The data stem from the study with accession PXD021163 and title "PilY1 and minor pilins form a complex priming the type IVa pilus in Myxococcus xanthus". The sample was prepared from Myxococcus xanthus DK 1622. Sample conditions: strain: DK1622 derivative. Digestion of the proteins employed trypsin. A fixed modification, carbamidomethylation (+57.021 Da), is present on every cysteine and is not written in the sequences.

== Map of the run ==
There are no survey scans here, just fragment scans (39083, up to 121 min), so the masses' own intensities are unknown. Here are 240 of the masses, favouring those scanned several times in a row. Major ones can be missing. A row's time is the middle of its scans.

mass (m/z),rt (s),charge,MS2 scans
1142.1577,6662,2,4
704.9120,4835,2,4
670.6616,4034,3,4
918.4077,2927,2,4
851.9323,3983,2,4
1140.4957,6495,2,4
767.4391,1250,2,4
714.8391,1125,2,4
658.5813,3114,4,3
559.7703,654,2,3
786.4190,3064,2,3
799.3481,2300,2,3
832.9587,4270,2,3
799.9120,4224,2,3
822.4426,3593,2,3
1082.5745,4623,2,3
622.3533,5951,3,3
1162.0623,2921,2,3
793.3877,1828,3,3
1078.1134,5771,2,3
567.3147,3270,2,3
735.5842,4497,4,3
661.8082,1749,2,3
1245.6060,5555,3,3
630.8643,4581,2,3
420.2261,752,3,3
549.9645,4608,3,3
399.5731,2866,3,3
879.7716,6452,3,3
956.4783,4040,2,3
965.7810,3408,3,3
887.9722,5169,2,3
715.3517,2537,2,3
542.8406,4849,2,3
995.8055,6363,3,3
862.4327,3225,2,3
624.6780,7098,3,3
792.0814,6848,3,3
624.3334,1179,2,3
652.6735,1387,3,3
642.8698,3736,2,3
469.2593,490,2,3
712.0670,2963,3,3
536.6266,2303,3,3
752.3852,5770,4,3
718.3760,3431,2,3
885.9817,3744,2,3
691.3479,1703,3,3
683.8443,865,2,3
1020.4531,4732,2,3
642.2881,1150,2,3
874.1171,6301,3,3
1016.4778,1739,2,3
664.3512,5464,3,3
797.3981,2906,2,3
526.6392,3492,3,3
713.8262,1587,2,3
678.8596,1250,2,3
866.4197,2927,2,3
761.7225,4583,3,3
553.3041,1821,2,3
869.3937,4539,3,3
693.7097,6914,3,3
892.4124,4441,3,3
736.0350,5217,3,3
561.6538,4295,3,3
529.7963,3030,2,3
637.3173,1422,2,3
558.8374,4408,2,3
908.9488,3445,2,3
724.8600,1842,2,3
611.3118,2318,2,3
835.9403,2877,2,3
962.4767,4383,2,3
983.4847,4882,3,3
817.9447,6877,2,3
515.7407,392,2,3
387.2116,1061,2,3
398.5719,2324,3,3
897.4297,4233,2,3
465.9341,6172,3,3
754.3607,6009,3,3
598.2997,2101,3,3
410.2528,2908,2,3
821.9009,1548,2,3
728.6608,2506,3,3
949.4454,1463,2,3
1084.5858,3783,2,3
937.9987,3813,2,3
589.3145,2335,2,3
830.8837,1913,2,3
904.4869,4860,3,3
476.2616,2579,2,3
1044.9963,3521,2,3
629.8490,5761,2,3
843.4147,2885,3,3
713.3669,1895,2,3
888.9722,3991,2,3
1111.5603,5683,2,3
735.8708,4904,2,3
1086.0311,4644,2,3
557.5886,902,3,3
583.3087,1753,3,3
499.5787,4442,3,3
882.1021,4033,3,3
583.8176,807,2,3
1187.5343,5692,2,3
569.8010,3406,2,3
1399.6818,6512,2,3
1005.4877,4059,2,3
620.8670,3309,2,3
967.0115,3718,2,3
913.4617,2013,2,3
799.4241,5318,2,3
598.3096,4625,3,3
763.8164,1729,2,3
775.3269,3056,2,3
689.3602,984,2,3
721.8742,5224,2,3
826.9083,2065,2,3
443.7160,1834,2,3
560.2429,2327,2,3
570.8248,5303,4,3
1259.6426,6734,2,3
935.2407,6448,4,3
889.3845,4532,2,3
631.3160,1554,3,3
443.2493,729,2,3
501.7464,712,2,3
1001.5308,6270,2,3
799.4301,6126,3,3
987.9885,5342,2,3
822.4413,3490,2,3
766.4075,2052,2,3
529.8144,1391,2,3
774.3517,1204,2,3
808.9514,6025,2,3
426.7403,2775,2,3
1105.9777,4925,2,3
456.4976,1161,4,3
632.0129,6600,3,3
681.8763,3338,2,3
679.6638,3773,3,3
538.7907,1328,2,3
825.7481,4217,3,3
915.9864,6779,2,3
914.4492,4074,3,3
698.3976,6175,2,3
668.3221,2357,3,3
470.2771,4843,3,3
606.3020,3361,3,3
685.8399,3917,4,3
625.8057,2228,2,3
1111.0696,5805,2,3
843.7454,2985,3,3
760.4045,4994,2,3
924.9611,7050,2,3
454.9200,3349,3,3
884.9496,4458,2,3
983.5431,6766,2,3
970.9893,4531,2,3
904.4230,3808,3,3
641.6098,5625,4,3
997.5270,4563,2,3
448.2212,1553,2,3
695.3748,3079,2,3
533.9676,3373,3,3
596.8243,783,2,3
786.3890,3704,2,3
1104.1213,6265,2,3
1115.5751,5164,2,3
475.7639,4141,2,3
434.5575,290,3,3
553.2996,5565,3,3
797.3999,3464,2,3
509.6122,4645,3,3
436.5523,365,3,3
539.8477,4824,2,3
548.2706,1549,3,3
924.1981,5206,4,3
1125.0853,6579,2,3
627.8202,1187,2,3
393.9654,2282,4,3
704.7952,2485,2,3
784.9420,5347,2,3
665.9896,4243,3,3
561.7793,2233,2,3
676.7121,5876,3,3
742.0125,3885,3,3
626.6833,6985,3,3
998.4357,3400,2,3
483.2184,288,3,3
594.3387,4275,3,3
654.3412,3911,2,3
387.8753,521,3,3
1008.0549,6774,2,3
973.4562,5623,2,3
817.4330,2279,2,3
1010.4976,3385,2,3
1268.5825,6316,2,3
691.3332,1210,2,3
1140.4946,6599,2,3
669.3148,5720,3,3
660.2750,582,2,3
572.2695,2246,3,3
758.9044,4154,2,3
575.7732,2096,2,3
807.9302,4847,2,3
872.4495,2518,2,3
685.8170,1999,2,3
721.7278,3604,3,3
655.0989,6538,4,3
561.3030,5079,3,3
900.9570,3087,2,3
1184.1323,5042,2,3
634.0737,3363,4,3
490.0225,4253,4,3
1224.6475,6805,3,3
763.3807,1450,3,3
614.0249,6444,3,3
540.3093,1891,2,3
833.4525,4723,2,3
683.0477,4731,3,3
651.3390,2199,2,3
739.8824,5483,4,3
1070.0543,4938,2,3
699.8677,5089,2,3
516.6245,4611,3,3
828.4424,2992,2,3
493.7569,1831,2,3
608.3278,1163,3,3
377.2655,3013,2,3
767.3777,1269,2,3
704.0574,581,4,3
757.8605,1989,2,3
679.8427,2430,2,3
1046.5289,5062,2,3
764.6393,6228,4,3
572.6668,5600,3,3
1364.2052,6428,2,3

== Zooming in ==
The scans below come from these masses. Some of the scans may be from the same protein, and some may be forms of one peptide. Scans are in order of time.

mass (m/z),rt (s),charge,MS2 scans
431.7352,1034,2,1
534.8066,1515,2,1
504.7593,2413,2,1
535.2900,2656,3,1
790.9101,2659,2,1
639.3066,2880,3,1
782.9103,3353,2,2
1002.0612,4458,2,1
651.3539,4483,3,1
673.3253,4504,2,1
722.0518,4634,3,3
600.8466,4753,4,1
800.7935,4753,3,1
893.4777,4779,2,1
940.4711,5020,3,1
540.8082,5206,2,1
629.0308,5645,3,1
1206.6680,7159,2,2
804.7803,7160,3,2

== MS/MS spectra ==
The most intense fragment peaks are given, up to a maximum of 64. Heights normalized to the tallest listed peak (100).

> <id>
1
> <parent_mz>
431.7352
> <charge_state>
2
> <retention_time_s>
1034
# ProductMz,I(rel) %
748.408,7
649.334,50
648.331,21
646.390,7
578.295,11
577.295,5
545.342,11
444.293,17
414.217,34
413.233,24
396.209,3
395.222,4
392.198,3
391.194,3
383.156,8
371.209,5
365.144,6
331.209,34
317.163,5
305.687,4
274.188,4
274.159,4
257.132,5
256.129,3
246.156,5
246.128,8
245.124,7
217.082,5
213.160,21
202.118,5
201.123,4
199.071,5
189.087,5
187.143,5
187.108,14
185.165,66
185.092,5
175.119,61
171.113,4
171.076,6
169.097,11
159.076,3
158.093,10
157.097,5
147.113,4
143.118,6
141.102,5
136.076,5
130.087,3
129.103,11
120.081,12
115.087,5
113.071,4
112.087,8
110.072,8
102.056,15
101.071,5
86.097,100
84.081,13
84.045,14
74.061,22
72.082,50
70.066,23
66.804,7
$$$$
Fragment annotation: 72.082 [imm V], 74.061 [imm T], 84.045 [imm E-H2O], 86.097 [imm L/I], 102.056 [a1+], 112.087 [imm R-NH3], 158.093 [y1-NH3+], 175.119 [y1+], 189.087 [a2+], 199.071 [b2-H2O+], 217.082 [b2+], 274.188 [y2+], 331.209 [y3+], 444.293 [y4+], 545.342 [y5+], 646.390 [y6+]
Top hit: ESTTLGVR
P(correct): 99%
Other possibilities: n/a
Protein: Putative nickel insertion protein (MXAN_6689, Q8VQZ3)

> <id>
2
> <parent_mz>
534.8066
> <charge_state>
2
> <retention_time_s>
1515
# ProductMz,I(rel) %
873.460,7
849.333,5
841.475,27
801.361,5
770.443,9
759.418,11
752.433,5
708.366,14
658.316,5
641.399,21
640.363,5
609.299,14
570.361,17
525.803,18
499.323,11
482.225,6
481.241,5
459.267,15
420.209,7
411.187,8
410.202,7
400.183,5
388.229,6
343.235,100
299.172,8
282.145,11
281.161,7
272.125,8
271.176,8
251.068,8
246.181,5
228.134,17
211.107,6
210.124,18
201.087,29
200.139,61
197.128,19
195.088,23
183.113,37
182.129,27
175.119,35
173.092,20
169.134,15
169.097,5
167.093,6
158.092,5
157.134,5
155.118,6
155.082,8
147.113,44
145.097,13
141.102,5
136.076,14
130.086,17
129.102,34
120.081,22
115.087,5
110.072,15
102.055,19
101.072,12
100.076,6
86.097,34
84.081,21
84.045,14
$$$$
Fragment annotation: 84.045 [imm E-H2O], 84.081 [imm K-NH3], 101.072 [a1+], 102.055 [imm E], 129.102 [y1-H2O+], 130.086 [y1-NH3+], 147.113 [y1+], 169.134 [VP-CO internal], 173.092 [AE-CO internal], 197.128 [VP internal], 200.139 [a2+], 201.087 [AE internal], 210.124 [b2-H2O+], 211.107 [b2-NH3+], 228.134 [b2+], 246.181 [y2+], 271.176 [a3+], 272.125 [AEA internal], 281.161 [b3-H2O+], 282.145 [b3-NH3+], 299.172 [b3+], 343.235 [y3+], 410.202 [b4-H2O+], 411.187 [b4-NH3+], 481.241 [b5-H2O+], 482.225 [b5-NH3+], 499.323 [y5+], 525.803 [prec-H2O++], 570.361 [y6+], 609.299 [b7-H2O+], 641.399 [y7+], 708.366 [b8-H2O+], 752.433 [y8-H2O+], 770.443 [y8+], 841.475 [y9+]
Top hit: QVAEAAGVPVK
P(correct): 99%
Other possibilities: n/a
Protein: Putative nickel insertion protein (MXAN_6689, Q8VQZ3)

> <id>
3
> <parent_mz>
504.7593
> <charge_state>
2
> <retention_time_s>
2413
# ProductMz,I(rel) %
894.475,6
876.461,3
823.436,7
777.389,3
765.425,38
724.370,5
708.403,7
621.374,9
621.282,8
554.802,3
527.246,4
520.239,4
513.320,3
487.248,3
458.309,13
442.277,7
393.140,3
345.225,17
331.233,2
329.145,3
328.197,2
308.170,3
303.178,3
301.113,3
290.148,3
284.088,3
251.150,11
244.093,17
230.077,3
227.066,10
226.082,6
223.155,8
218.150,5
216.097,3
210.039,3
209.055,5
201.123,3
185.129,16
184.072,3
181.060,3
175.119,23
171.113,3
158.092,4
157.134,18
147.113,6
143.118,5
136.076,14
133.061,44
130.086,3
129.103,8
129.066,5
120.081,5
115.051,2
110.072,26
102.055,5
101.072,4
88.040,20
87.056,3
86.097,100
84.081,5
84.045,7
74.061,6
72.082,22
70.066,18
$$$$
Fragment annotation: 84.045 [imm Q-NH3], 86.097 [imm L/I], 88.040 [a1+], 101.072 [imm Q], 136.076 [imm Y], 143.118 [LG-CO internal], 158.092 [y1-NH3+], 171.113 [LG internal], 175.119 [y1+], 216.097 [a2+], 226.082 [b2-H2O+], 227.066 [b2-NH3+], 244.093 [b2+], 284.088 [b3-NH3+], 301.113 [b3+], 328.197 [y3-NH3+], 345.225 [y3+], 458.309 [y4+], 621.374 [y5+], 708.403 [y6+], 765.425 [y7+], 876.461 [y8-NH3+]
Top hit: DQGSYLGLR
P(correct): 99%
Other possibilities: n/a
Protein: Uncharacterized protein (MXAN_5162, Q1D208)

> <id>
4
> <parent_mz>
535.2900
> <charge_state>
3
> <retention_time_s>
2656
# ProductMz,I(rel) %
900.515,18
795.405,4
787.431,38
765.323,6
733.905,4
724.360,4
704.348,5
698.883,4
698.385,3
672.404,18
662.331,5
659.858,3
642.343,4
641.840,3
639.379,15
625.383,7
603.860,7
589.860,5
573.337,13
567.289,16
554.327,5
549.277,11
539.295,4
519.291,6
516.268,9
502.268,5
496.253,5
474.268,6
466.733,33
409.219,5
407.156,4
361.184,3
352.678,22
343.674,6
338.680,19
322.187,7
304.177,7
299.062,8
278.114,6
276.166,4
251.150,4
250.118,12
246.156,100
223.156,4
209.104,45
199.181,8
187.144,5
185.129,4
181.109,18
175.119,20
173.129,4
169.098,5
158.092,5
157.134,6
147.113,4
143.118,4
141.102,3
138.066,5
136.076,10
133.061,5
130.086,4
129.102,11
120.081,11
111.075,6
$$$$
Fragment annotation: 157.134 [AI-CO internal], 158.092 [y1-NH3+], 175.119 [y1+], 181.109 [a2+], 185.129 [AI internal], 209.104 [b2+], 223.156 [HL-CO internal], 246.156 [y2+], 251.150 [HL internal], 304.177 [b3-H2O+], 322.187 [b3+], 343.674 [b7-H2O++], 352.678 [b7++], 361.184 [y3+], 409.219 [b4+], 466.733 [b9++], 474.268 [y4+], 516.268 [b10++], 519.291 [y9++], 539.295 [a6+], 549.277 [b6-H2O+], 567.289 [b6+], 573.337 [y5+], 641.840 [y12++], 642.343 [y12++ M+1], 672.404 [y6+], 698.385 [y13++], 698.883 [y13++ M+1], 704.348 [b7+], 733.905 [y14++], 787.431 [y7+], 900.515 [y8+]
Top hit: HAISGTHLDVVLDAR
P(correct): 99%
Other possibilities: n/a
Protein: Putative nickel insertion protein (MXAN_6689, Q8VQZ3)

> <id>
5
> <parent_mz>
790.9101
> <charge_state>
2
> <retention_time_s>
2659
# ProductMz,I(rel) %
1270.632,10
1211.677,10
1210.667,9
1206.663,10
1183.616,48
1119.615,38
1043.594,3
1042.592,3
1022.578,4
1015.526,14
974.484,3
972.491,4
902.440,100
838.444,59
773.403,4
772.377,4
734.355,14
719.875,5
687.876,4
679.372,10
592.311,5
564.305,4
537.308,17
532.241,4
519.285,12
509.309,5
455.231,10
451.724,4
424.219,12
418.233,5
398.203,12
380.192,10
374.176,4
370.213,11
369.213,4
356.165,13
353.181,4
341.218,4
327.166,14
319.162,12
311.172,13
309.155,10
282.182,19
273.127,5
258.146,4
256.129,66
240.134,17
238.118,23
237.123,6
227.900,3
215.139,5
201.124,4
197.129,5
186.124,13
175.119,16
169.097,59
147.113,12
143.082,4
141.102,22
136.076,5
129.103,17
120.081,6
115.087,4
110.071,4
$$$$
Fragment annotation: 115.087 [a2+], 143.082 [b2+], 175.119 [y1+], 238.118 [PAS-H2O internal], 240.134 [b3+], 256.129 [PAS internal], 282.182 [PAL internal], 311.172 [b4+], 327.166 [APAS internal], 353.181 [PASP internal], 369.213 [SPAL internal], 380.192 [b5-H2O+], 398.203 [b5+], 424.219 [PASPA internal], 451.724 [y8++], 537.308 [PASPAL internal], 592.311 [y11++], 679.372 [b8+], 687.876 [y14-CH4SO++], 719.875 [y14++], 734.355 [y6+], 838.444 [y8-CH4SO+], 902.440 [y8+], 1015.526 [y9+], 1043.594 [b12+], 1119.615 [y11-CH4SO+], 1183.616 [y11+]
Top hit: AAPASPALPAPVESM(ox)R
P(correct): 99%
Other possibilities: n/a
Protein: Uncharacterized protein (MXAN_5162, Q1D208)

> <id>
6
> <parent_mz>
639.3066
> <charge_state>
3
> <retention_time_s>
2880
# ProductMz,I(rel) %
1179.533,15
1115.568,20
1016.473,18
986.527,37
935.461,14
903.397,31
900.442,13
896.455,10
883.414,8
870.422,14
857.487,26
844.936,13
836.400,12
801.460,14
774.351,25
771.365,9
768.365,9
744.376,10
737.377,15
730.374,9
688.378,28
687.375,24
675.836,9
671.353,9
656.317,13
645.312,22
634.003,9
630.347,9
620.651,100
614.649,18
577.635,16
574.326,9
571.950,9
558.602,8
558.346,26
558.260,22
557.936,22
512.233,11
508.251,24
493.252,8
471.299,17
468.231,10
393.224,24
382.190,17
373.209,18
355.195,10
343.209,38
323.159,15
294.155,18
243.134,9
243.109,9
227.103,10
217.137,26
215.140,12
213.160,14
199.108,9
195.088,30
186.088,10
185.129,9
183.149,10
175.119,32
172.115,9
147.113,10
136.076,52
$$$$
Fragment annotation: 136.076 [imm Y], 175.119 [y1+], 217.137 [a2+], 243.109 [GQG internal], 323.159 [y5++], 382.190 [b3+], 393.224 [y3+], 508.251 [y4+], 557.936 [y14+++], 645.312 [y5+], 737.377 [b7+], 774.351 [y6+], 836.400 [y14++], 883.414 [b8-NH3+], 900.442 [b8+], 903.397 [y7+], 1016.473 [y8+], 1179.533 [y9+]
Top hit: MLHGQGLYLEEHDAFR
P(correct): 99%
Other possibilities: n/a
Protein: Acyl-CoA dehydrogenase (MXAN_3048, Q1D7W7)

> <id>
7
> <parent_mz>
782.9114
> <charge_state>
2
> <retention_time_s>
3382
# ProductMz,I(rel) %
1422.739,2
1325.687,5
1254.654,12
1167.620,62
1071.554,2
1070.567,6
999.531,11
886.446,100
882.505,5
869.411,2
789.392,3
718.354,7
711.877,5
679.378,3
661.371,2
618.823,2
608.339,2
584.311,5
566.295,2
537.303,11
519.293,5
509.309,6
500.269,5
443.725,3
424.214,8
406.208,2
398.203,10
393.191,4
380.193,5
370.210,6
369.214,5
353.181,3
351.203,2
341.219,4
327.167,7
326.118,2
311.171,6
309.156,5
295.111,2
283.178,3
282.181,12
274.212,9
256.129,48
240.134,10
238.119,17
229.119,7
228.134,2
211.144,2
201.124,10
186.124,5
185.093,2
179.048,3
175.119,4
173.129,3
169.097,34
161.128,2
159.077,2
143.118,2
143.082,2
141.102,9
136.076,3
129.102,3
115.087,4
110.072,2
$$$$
Compared with scan 5, the neutral mass is about 16.00 Da lighter. Recurring here: that scan's b2+, b3+, b4+, b5+, b8+ and y1+. Shifted by that mass, divided by the ion's charge: scan 5's y6+ to 718.354, y8+ to 886.446, y8++ to 443.725, y9+ to 999.531, y11+ to 1167.620.
Fragment annotation: 115.087 [a2+], 141.102 [AP-CO internal], 143.082 [b2+], 159.077 [AS internal], 169.097 [AP internal], 175.119 [y1+], 185.093 [SP internal], 201.124 [VE-CO internal], 211.144 [LP internal], 229.119 [VE internal], 238.119 [PAS-H2O internal], 240.134 [b3+], 256.129 [PAS internal], 282.181 [PAL internal], 283.178 [a4+], 311.171 [b4+], 327.167 [APAS internal], 353.181 [PASP internal], 369.214 [SPAL internal], 370.210 [a5+], 380.193 [b5-H2O+], 393.191 [y3+], 398.203 [b5+], 443.725 [y8++], 500.269 [y9++], 537.303 [PASPAL internal], 566.295 [b7+], 584.311 [y11++], 618.823 [y12-H2O++], 661.371 [b8-H2O+], 679.378 [b8+], 711.877 [y14++], 718.354 [y6+], 789.392 [y7+], 869.411 [y8-NH3+], 886.446 [y8+], 999.531 [y9+], 1070.567 [y10+], 1167.620 [y11+], 1254.654 [y12+], 1325.687 [y13+], 1422.739 [y14+]
Top hit: AAPASPALPAPVESMR
P(correct): 99%
Other possibilities: n/a
Protein: Uncharacterized protein (MXAN_5162, Q1D208)

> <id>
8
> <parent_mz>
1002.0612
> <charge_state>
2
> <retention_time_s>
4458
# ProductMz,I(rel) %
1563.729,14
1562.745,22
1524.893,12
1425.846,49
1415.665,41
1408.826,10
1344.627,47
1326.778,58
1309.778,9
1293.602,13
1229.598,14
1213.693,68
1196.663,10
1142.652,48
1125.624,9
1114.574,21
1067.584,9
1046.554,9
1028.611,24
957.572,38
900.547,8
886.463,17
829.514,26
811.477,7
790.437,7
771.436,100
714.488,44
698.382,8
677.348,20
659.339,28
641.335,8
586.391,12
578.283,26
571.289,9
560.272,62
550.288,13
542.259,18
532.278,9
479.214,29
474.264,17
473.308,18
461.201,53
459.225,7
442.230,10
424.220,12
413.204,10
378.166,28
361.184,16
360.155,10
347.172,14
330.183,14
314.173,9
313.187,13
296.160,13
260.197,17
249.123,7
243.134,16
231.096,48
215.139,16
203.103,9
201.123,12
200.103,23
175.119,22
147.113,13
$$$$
Fragment annotation: 147.113 [y1+], 200.103 [AGA internal], 201.123 [TV internal], 203.103 [a2+], 231.096 [b2+], 249.123 [FT internal], 260.197 [y2+], 360.155 [b3-H2O+], 378.166 [b3+], 461.201 [b4-H2O+], 473.308 [y4+], 479.214 [b4+], 550.288 [a5+], 560.272 [b5-H2O+], 578.283 [b5+], 586.391 [y5+], 659.339 [b6-H2O+], 677.348 [b6+], 714.488 [y6+], 790.437 [b7+], 829.514 [y7+], 900.547 [y8+], 957.572 [y9+], 1028.611 [y10+], 1046.554 [b10+], 1125.624 [y11-NH3+], 1142.652 [y11+], 1196.663 [y12-NH3+], 1213.693 [y12+], 1326.778 [y13+], 1408.826 [y14-NH3+], 1425.846 [y14+], 1524.893 [y15+]
Top hit: TEFTVVLANAGAN(deam)KINVIK
P(correct): 98%
Other possibilities: n/a
Protein: Large ribosomal subunit protein bL12 (rplL, Q1D7U4)

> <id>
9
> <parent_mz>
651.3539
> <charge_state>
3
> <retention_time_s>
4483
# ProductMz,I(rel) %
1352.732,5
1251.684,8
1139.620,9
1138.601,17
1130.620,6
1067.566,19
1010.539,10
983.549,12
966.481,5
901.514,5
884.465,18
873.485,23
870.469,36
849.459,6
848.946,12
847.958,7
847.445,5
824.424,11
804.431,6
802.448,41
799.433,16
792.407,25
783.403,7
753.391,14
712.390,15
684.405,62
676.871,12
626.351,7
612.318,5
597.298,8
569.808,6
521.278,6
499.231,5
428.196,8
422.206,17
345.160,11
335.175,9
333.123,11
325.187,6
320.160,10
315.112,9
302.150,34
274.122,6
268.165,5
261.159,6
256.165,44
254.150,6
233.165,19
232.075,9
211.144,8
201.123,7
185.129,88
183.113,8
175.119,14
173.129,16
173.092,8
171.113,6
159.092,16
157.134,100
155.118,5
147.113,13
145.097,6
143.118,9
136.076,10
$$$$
Fragment annotation: 143.118 [AV-CO internal], 145.097 [AT-CO internal], 147.113 [y1+], 157.134 [a2+], 171.113 [AV internal], 173.092 [AT internal], 185.129 [b2+], 211.144 [PL internal], 232.075 [CA internal], 256.165 [b3+], 274.122 [LC internal], 315.112 [CAT-H2O internal], 333.123 [CAT internal], 335.175 [y3+], 345.160 [ALC internal], 422.206 [y4+], 521.278 [y5+], 569.808 [y12++], 626.351 [y13++], 676.871 [y14++], 712.390 [y15++], 783.403 [y16-H2O++], 792.407 [y16++], 802.448 [y8+], 848.946 [y17++], 873.485 [y9+], 884.465 [y18++], 1010.539 [y10+], 1067.566 [y11+], 1138.601 [y12+], 1251.684 [y13+], 1352.732 [y14+]
Top hit: ALALCATLAGHAPLAVSGMK
P(correct): 99%
Other possibilities: n/a
Protein: Enoyl-CoA hydratase/isomerase family protein (MXAN_5593, Q1D0U1)

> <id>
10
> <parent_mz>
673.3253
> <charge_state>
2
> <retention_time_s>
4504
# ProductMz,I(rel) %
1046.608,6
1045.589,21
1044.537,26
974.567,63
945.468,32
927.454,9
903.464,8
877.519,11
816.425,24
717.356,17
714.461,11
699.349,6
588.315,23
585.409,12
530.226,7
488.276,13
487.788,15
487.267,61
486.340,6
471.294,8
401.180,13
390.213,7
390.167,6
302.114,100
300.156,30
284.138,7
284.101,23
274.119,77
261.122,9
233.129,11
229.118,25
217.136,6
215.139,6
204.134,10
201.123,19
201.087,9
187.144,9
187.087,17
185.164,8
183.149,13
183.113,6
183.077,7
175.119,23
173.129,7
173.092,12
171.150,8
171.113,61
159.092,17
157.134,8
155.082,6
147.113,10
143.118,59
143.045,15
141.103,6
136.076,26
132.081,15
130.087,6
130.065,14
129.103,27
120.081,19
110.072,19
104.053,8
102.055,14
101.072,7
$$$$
Fragment annotation: 102.055 [imm E], 129.103 [y1-H2O+], 130.087 [y1-NH3+], 147.113 [y1+], 159.092 [imm W], 204.134 [y2+], 274.119 [a2+], 284.101 [b2-H2O+], 302.114 [b2+], 390.213 [y3+], 401.180 [b3+], 487.267 [y4+], 530.226 [b4+], 588.315 [y5+], 699.349 [y6-H2O+], 717.356 [y6+], 816.425 [y7+], 927.454 [y8-H2O+], 945.468 [y8+], 1044.537 [y9+]
Top hit: DWVEVETPWGK
P(correct): 99%
Other possibilities: n/a
Protein: Putative nickel insertion protein (MXAN_6689, Q8VQZ3)
Another precursor seems to contribute: GLEAPYEVVVLR/2 at m/z 672.88, with 171.113 [b2+], 175.119 [y1+], 300.156 [b3+], 486.340 [y4+], 585.409 [y5+], 877.519 [y7+], 974.567 [y8+]

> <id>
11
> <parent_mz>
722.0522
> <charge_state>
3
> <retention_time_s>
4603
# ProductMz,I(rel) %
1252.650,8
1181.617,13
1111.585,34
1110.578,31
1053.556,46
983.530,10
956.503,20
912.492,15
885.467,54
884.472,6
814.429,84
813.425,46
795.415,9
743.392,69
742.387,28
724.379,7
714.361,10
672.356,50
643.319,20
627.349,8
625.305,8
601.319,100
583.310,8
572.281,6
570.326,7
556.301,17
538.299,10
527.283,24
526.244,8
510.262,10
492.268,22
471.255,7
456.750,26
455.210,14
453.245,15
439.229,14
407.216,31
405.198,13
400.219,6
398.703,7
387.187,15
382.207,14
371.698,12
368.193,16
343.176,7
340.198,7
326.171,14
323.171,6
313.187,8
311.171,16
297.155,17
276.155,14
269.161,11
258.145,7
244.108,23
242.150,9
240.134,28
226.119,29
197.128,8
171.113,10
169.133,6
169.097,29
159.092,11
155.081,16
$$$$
Fragment annotation: 155.081 [GP internal], 159.092 [imm W], 169.097 [PA internal], 169.133 [PV-CO internal], 171.113 [AV internal], 197.128 [PV internal], 226.119 [AGP internal], 240.134 [PAA internal], 242.150 [AAV internal], 244.108 [b2+], 258.145 [y2-H2O+], 276.155 [y2+], 297.155 [AAGP internal], 311.171 [PAAA internal], 313.187 [AAAV internal], 326.171 [PVE internal], 343.176 [b3+], 382.207 [PAAAA internal], 387.187 [y3-H2O+], 405.198 [y3+], 453.245 [PAAAAA internal], 455.210 [PVEE internal], 527.283 [y11++], 572.281 [b6+], 583.310 [y5-H2O+], 601.319 [y5+], 625.305 [b7-H2O+], 643.319 [b7+], 672.356 [y6+], 724.379 [b8-H2O+], 742.387 [b8+], 743.392 [y7+], 795.415 [b9-H2O+], 813.425 [b9+], 814.429 [y8+], 885.467 [y9+], 912.492 [b10+], 956.503 [y10+], 983.530 [b11+], 1053.556 [y11+], 1110.578 [y12+], 1111.585 [b13+], 1181.617 [y13+], 1252.650 [y14+]
Top hit: WGVSAAAVAVAAGPAAAAAPVEEK
P(correct): 98%
Other possibilities: n/a
Protein: Large ribosomal subunit protein bL12 (rplL, Q1D7U4)

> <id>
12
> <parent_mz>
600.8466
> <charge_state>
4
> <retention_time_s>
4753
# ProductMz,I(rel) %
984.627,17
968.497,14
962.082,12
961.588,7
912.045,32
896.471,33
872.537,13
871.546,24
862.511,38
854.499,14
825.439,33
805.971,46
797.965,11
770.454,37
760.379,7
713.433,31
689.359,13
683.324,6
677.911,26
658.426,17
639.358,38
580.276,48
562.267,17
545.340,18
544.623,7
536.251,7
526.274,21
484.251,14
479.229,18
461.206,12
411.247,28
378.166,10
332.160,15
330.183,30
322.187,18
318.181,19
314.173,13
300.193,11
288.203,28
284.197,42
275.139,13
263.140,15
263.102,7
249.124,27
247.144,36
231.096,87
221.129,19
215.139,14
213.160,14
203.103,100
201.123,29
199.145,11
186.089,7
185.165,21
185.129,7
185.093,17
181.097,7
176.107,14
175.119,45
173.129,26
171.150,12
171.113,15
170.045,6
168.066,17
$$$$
Fragment annotation: 171.150 [VV-CO internal], 173.129 [TV-CO internal], 175.119 [y1+], 185.129 [LA internal], 185.165 [VL-CO internal], 186.089 [AN internal], 199.145 [VV internal], 201.123 [TV internal], 203.103 [a2+], 213.160 [VL internal], 221.129 [FT-CO internal], 231.096 [b2+], 249.124 [FT internal], 284.197 [VLA internal], 288.203 [y2+], 300.193 [TVV internal], 378.166 [b3+], 461.206 [b4-H2O+], 545.340 [y4+], 658.426 [y5+], 677.911 [y12++], 713.433 [y13++], 770.454 [y14++], 805.971 [y15++], 854.499 [y7-NH3+], 862.511 [y16++], 871.546 [y7+], 912.045 [y17++], 961.588 [y18++], 962.082 [y18++ M+1], 984.627 [y8+]
Top hit: TEFTVVLANAGANKINVIKEIR
P(correct): 99%
Other possibilities: n/a
Protein: Large ribosomal subunit protein bL12 (rplL, Q1D7U4)

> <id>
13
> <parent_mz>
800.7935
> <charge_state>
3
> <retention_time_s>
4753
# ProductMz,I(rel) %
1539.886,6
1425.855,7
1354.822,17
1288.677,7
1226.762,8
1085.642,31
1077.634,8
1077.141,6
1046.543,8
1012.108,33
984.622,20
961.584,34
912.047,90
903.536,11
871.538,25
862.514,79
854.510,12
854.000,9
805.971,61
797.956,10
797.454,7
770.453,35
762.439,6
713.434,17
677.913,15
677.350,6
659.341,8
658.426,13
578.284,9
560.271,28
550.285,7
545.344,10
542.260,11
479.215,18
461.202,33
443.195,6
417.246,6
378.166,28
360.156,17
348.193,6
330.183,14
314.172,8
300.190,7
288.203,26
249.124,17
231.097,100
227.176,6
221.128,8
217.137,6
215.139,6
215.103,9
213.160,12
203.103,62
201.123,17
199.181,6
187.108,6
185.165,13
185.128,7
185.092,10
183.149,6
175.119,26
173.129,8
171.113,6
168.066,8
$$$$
The same neutral mass as scan 12, at another charge and at about the same time. The peaks in common include that scan's y8+, y12++, y13++, y14++, y15++, y16++, y17++ and y18++.
Fragment annotation: 173.129 [TV-CO internal], 175.119 [y1+], 185.128 [LA internal], 185.165 [VL-CO internal], 201.123 [TV internal], 203.103 [a2+], 213.160 [VL internal], 221.128 [FT-CO internal], 231.097 [b2+], 249.124 [FT internal], 288.203 [y2+], 300.190 [TVV internal], 330.183 [FTV-H2O internal], 348.193 [FTV internal], 360.156 [b3-H2O+], 378.166 [b3+], 417.246 [y3+], 461.202 [b4-H2O+], 479.215 [b4+], 545.344 [y4+], 550.285 [a5+], 560.271 [b5-H2O+], 578.284 [b5+], 658.426 [y5+], 659.341 [b6-H2O+], 677.350 [b6+], 677.913 [y12++], 713.434 [y13++], 770.453 [y14++], 797.454 [y15-NH3++], 797.956 [y15-NH3++ M+1], 805.971 [y15++], 854.000 [y16-NH3++], 854.510 [y7-NH3+], 862.514 [y16++], 871.538 [y7+], 903.536 [y17-NH3++], 912.047 [y17++], 961.584 [y18++], 984.622 [y8+], 1012.108 [y19++], 1085.642 [y20++], 1226.762 [y10+], 1354.822 [y12+], 1425.855 [y13+], 1539.886 [y14+]
Top hit: TEFTVVLANAGANKINVIKEIR
P(correct): 99%
Other possibilities: n/a
Protein: Large ribosomal subunit protein bL12 (rplL, Q1D7U4)

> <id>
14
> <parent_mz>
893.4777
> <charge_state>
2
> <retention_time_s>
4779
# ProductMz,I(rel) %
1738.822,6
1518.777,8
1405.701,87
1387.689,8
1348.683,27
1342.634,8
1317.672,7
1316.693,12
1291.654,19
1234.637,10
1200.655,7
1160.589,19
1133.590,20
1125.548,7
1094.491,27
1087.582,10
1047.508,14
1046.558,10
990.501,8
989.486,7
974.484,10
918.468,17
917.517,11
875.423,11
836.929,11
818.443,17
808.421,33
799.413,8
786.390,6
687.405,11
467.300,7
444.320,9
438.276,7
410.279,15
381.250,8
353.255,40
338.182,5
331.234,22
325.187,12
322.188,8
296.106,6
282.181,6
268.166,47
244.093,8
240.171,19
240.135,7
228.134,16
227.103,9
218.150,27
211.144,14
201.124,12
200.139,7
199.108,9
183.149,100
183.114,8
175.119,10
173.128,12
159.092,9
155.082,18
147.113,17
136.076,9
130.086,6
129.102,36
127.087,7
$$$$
Fragment annotation: 127.087 [GP-CO internal], 129.102 [y1-H2O+], 130.086 [y1-NH3+], 147.113 [y1+], 155.082 [GP internal], 183.149 [PI-CO internal], 200.139 [y2-H2O+], 201.124 [y2-NH3+], 211.144 [PI internal], 218.150 [y2+], 228.134 [IGG internal], 240.171 [a3+], 244.093 [NE internal], 268.166 [b3+], 325.187 [GPIG internal], 331.234 [y3+], 353.255 [a4+], 381.250 [b4+], 410.279 [a5+], 438.276 [b5+], 444.320 [y4+], 687.405 [y6+], 799.413 [y16-H2O++], 808.421 [y16++], 818.443 [y7+], 836.929 [y17++], 917.517 [y8+], 1046.558 [y9+], 1133.590 [y10+], 1234.637 [y11+], 1291.654 [y12+], 1342.634 [b14+], 1348.683 [y13+], 1387.689 [y14-H2O+], 1405.701 [y14+], 1518.777 [y15+]
Top hit: LGPIGGGTSEVMNEIIAK
P(correct): 99%
Other possibilities: n/a
Protein: Acyl-CoA dehydrogenase (MXAN_3048, Q1D7W7)

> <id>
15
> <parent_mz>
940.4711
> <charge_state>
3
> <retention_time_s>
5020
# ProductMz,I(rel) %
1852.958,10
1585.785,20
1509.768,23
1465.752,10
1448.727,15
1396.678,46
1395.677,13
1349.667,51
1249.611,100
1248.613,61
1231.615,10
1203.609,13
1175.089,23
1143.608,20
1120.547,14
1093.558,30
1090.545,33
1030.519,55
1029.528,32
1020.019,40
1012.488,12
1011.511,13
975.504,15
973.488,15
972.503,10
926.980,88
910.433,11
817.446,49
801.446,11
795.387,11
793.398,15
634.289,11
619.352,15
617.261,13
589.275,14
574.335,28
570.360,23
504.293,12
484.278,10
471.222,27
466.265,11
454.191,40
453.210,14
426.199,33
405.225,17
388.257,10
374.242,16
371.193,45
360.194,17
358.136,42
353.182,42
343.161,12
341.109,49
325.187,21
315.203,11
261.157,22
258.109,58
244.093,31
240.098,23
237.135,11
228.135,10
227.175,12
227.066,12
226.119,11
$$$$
Fragment annotation: 227.066 [b2-NH3+], 228.135 [NL internal], 237.135 [VH internal], 244.093 [b2+], 341.109 [b3-NH3+], 343.161 [DNL internal], 358.136 [b3+], 388.257 [y4+], 405.225 [PAVH internal], 453.210 [b4-H2O+], 454.191 [b4-NH3+], 471.222 [b4+], 504.293 [PAVHV internal], 574.335 [y5+], 617.261 [b5-NH3+], 634.289 [b5+], 793.398 [y15++], 817.446 [y7+], 926.980 [y18++], 1011.511 [y19-NH3++], 1020.019 [y19++], 1093.558 [y20++], 1120.547 [y10+], 1175.089 [y21++], 1231.615 [y22++], 1248.613 [y12+], 1349.667 [y13+], 1448.727 [y14+], 1585.785 [y15+], 1852.958 [y18+]
Top hit: QDNLYFWPAVHVTGATSDKDWGALK
P(correct): 90%
Other possibilities: n/a
Protein: Uncharacterized protein (MXAN_5162, Q1D208)
Another precursor seems to contribute: EQIIFPEINYDQIEK/2 at m/z 939.98, with 258.109 [b2+], 371.193 [b3+], 484.278 [b4+], 795.387 [y6+], 1395.677 [y11+]

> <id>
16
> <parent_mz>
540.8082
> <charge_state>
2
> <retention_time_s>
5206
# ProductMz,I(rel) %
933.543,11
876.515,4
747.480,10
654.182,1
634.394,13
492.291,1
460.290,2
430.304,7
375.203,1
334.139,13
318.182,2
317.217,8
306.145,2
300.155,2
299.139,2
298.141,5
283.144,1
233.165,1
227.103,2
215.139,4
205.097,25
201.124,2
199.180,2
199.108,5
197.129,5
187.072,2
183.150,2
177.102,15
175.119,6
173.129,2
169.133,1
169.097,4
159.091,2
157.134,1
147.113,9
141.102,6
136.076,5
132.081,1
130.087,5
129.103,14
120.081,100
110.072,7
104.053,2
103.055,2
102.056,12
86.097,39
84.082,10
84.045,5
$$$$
Fragment annotation: 84.045 [imm E-H2O], 84.082 [imm K-NH3], 86.097 [imm L/I], 102.056 [imm E], 120.081 [imm F], 129.103 [y1-H2O+], 130.087 [y1-NH3+], 147.113 [y1+], 177.102 [a2+], 187.072 [GE internal], 205.097 [b2+], 300.155 [GEL internal], 306.145 [a3+], 317.217 [y3+], 318.182 [LGF internal], 334.139 [b3+], 375.203 [GFLG internal], 430.304 [y4+], 634.394 [y6+], 747.480 [y7+], 876.515 [y8+], 933.543 [y9+]
Top hit: FGELGFLGLK
P(correct): 99%
Other possibilities: n/a
Protein: Acyl-CoA dehydrogenase (MXAN_3048, Q1D7W7)

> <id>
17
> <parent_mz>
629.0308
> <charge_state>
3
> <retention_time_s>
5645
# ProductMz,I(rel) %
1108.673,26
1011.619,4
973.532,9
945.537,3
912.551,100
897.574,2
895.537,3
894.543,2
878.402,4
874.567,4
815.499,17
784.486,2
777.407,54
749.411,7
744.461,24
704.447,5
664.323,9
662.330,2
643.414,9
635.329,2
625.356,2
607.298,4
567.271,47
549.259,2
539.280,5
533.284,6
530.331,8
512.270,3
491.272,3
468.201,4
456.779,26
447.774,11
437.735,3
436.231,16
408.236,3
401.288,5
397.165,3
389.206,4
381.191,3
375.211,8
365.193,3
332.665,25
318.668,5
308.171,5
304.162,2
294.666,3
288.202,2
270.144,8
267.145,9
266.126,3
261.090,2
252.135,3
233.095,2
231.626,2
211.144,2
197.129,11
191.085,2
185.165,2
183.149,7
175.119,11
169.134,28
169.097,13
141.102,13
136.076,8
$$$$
Fragment annotation: 141.102 [PA-CO internal], 169.097 [PA internal], 169.134 [PV-CO internal], 175.119 [y1+], 183.149 [PI-CO internal], 197.129 [PV internal], 211.144 [PI internal], 252.135 [PAT-H2O internal], 266.126 [AHG internal], 270.144 [PAT internal], 288.202 [y2+], 308.171 [b3+], 332.665 [b7++], 365.193 [b4+], 389.206 [b8++], 397.165 [HGAM internal], 401.288 [y3+], 408.236 [a5+], 436.231 [b5+], 437.735 [b9++], 447.774 [y8-H2O++], 456.779 [y8++], 512.270 [PATLE internal], 530.331 [y4+], 549.259 [b6-H2O+], 567.271 [b6+], 625.356 [PATLEL internal], 643.414 [y5+], 664.323 [b7+], 744.461 [y6+], 749.411 [a8+], 777.407 [b8+], 815.499 [y7+], 894.543 [y8-H2O+], 912.551 [y8+], 945.537 [a10+], 973.532 [b10+], 1011.619 [y9+], 1108.673 [y10+]
Top hit: VAHGAMPIPVPATLELLR
P(correct): 99%
Other possibilities: n/a
Protein: Putative nickel insertion protein (MXAN_6689, Q8VQZ3)

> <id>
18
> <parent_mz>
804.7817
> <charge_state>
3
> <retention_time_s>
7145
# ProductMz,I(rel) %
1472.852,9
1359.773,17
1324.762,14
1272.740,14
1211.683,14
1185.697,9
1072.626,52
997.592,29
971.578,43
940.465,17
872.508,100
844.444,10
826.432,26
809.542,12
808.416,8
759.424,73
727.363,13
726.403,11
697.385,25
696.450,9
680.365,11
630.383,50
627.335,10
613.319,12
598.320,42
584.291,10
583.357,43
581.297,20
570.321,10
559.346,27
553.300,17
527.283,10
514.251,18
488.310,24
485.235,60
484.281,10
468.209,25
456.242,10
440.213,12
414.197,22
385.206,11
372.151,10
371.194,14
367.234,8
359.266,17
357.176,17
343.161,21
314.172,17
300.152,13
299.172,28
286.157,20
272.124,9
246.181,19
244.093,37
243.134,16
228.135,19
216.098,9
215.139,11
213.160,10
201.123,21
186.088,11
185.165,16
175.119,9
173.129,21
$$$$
Fragment annotation: 173.129 [LS-CO internal], 185.165 [IV-CO internal], 186.088 [NA internal], 201.123 [LS internal], 213.160 [IV internal], 215.139 [LT internal], 216.098 [DQ-CO internal], 228.135 [LN internal], 243.134 [LE internal], 244.093 [DQ internal], 246.181 [y2+], 272.124 [EAA internal], 299.172 [LNA internal], 300.152 [b3+], 314.172 [LEA internal], 343.161 [DLN internal], 357.176 [DQL internal], 359.266 [y3+], 385.206 [LEAA internal], 414.197 [b4+], 456.242 [IVDQ internal], 468.209 [b5-NH3+], 485.235 [b5+], 488.310 [y4+], 559.346 [y5+], 570.321 [a6+], 581.297 [b6-NH3+], 598.320 [b6+], 630.383 [y6+], 680.365 [b7-NH3+], 697.385 [b7+], 759.424 [y7+], 872.508 [y8+], 940.465 [b9+], 971.578 [y9+], 1072.626 [y10+], 1185.697 [y11+], 1272.740 [y12+], 1359.773 [y13+], 1472.852 [y14+]
Top hit: ADLNAIVDQLSSLTVLEAAELVK
P(correct): 99%
Other possibilities: n/a
Protein: Large ribosomal subunit protein bL12 (rplL, Q1D7U4)
Another precursor seems to contribute: VWIDVGMLLPPLTR/2 at m/z 805.46, with 175.119 [y1+], 286.157 [b2+], 583.357 [y5+], 997.592 [y9+], 1211.683 [y11+], 1324.762 [y12+]

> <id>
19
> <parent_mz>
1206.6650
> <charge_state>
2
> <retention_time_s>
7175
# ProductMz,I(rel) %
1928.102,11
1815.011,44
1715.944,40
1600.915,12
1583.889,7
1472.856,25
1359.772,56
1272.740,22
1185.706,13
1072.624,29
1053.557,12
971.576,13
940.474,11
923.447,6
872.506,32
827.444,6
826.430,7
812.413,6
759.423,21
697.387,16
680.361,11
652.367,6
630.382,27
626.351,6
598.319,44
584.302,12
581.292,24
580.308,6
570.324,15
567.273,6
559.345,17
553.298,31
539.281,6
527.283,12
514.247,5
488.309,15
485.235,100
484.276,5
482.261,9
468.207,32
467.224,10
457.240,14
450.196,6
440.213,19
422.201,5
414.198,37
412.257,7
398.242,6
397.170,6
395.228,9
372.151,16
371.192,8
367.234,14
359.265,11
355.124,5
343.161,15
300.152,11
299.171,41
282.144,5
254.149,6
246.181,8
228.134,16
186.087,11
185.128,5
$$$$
The same neutral mass as scan 18, in a different charge state. The peaks in common include that scan's y7+, y8+, y9+, y10+, y11+, y12+, y13+ and y14+.
Fragment annotation: 185.128 [AI internal], 186.087 [NA internal], 228.134 [LN internal], 246.181 [y2+], 282.144 [b3-H2O+], 299.171 [LNA internal], 300.152 [b3+], 343.161 [DLN internal], 359.265 [y3+], 397.170 [b4-NH3+], 398.242 [NAIV internal], 412.257 [LNAI internal], 414.198 [b4+], 457.240 [a5+], 467.224 [b5-H2O+], 468.207 [b5-NH3+], 485.235 [b5+], 488.309 [y4+], 559.345 [y5+], 570.324 [a6+], 580.308 [b6-H2O+], 581.292 [b6-NH3+], 598.319 [b6+], 630.382 [y6+], 680.361 [b7-NH3+], 697.387 [b7+], 759.423 [y7+], 812.413 [b8+], 872.506 [y8+], 923.447 [b9-NH3+], 940.474 [b9+], 971.576 [y9+], 1053.557 [b10+], 1072.624 [y10+], 1185.706 [y11+], 1272.740 [y12+], 1359.772 [y13+], 1472.856 [y14+], 1583.889 [y15-NH3+], 1600.915 [y15+], 1715.944 [y16+], 1815.011 [y17+], 1928.102 [y18+]
Top hit: ADLNAIVDQLSSLTVLEAAELVK
P(correct): 99%
Other possibilities: n/a
Protein: Large ribosomal subunit protein bL12 (rplL, Q1D7U4)

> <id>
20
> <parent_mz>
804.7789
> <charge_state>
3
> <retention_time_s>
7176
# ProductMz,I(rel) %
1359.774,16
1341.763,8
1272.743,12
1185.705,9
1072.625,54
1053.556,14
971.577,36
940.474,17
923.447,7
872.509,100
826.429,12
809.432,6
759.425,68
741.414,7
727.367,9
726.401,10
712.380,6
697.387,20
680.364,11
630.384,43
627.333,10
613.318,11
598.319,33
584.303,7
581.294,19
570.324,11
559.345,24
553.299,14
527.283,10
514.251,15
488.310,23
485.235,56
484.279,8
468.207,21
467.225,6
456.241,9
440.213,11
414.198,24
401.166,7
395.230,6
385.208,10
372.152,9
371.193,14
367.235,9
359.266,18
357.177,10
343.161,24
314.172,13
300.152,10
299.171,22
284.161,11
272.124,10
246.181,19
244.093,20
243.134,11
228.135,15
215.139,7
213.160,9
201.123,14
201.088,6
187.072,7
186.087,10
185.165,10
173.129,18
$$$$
Same neutral mass as scan 19, in a different charge state and at about the same time. The peaks in common include that scan's y6+, y7+, y8+, y9+, y10+, y11+, y12+ and y13+.
Fragment annotation: 173.129 [LS-CO internal], 185.165 [IV-CO internal], 186.087 [NA internal], 187.072 [b2+], 201.088 [EA internal], 201.123 [LS internal], 213.160 [IV internal], 215.139 [LT internal], 228.135 [LN internal], 243.134 [LE internal], 244.093 [DQ internal], 246.181 [y2+], 272.124 [EAA internal], 299.171 [LNA internal], 300.152 [b3+], 314.172 [LEA internal], 343.161 [DLN internal], 357.177 [DQL internal], 359.266 [y3+], 385.208 [LEAA internal], 401.166 [EAAE internal], 414.198 [b4+], 467.225 [b5-H2O+], 468.207 [b5-NH3+], 485.235 [b5+], 488.310 [y4+], 559.345 [y5+], 570.324 [a6+], 581.294 [b6-NH3+], 598.319 [b6+], 630.384 [y6+], 680.364 [b7-NH3+], 697.387 [b7+], 741.414 [y7-H2O+], 759.425 [y7+], 872.509 [y8+], 923.447 [b9-NH3+], 940.474 [b9+], 971.577 [y9+], 1053.556 [b10+], 1072.625 [y10+], 1185.705 [y11+], 1272.743 [y12+], 1341.763 [y13-H2O+], 1359.774 [y13+]
Top hit: ADLNAIVDQLSSLTVLEAAELVK
P(correct): 99%
Other possibilities: n/a
Protein: Large ribosomal subunit protein bL12 (rplL, Q1D7U4)

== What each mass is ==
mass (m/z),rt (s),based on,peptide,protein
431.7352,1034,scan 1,ESTTLGVR,MXAN_6689
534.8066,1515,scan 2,QVAEAAGVPVK,MXAN_6689
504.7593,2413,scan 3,DQGSYLGLR,Uncharacterized protein (Q1D208)
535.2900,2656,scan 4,HAISGTHLDVVLDAR,MXAN_6689
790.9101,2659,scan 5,AAPASPALPAPVESM(ox)R,Uncharacterized protein (Q1D208)
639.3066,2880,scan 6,MLHGQGLYLEEHDAFR,Acyl-CoA dehydrogenase (Q1D7W7)
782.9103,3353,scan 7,AAPASPALPAPVESMR,Uncharacterized protein (Q1D208)
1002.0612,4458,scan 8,TEFTVVLANAGAN(deam)KINVIK,rplL
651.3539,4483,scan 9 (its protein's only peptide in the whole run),ALALCATLAGHAPLAVSGMK,Enoyl-CoA hydratase/isomerase family protein (Q1D0U1) (rests on one peptide)
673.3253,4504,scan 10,DWVEVETPWGK,MXAN_6689
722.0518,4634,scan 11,WGVSAAAVAVAAGPAAAAAPVEEK,rplL
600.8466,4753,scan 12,TEFTVVLANAGANKINVIKEIR,rplL
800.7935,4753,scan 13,TEFTVVLANAGANKINVIKEIR,rplL
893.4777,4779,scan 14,LGPIGGGTSEVMNEIIAK,Acyl-CoA dehydrogenase (Q1D7W7)
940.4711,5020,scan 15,QDNLYFWPAVHVTGATSDKDWGALK,Uncharacterized protein (Q1D208)
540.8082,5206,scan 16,FGELGFLGLK,Acyl-CoA dehydrogenase (Q1D7W7)
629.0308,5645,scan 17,VAHGAMPIPVPATLELLR,MXAN_6689
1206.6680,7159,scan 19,ADLNAIVDQLSSLTVLEAAELVK,rplL
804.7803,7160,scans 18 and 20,ADLNAIVDQLSSLTVLEAAELVK,rplL

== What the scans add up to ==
- Scans 1, 2, 4, 10 and 17: 5 peptides of Putative nickel insertion protein (MXAN_6689, Q8VQZ3). These scans cover residues 54-68, 162-179, 313-320, 332-342 and 366-376 of its 390 residues.
- Scans 3, 5, 7 and 15: 3 peptides of Uncharacterized protein (MXAN_5162, Q1D208). These scans cover residues 142-157, 222-246 and 259-267 of its 283 residues.
- Scans 6, 14 and 16: 3 peptides of Acyl-CoA dehydrogenase (MXAN_3048, Q1D7W7). These scans cover residues 1-16, 48-57 and 362-379 of its 383 residues.
- Scans 8, 11, 12, 13, 18, 19 and 20: 4 peptides of Large ribosomal subunit protein bL12 (rplL, Q1D7U4). These scans cover residues 2-24 and 30-75 of its 122 residues.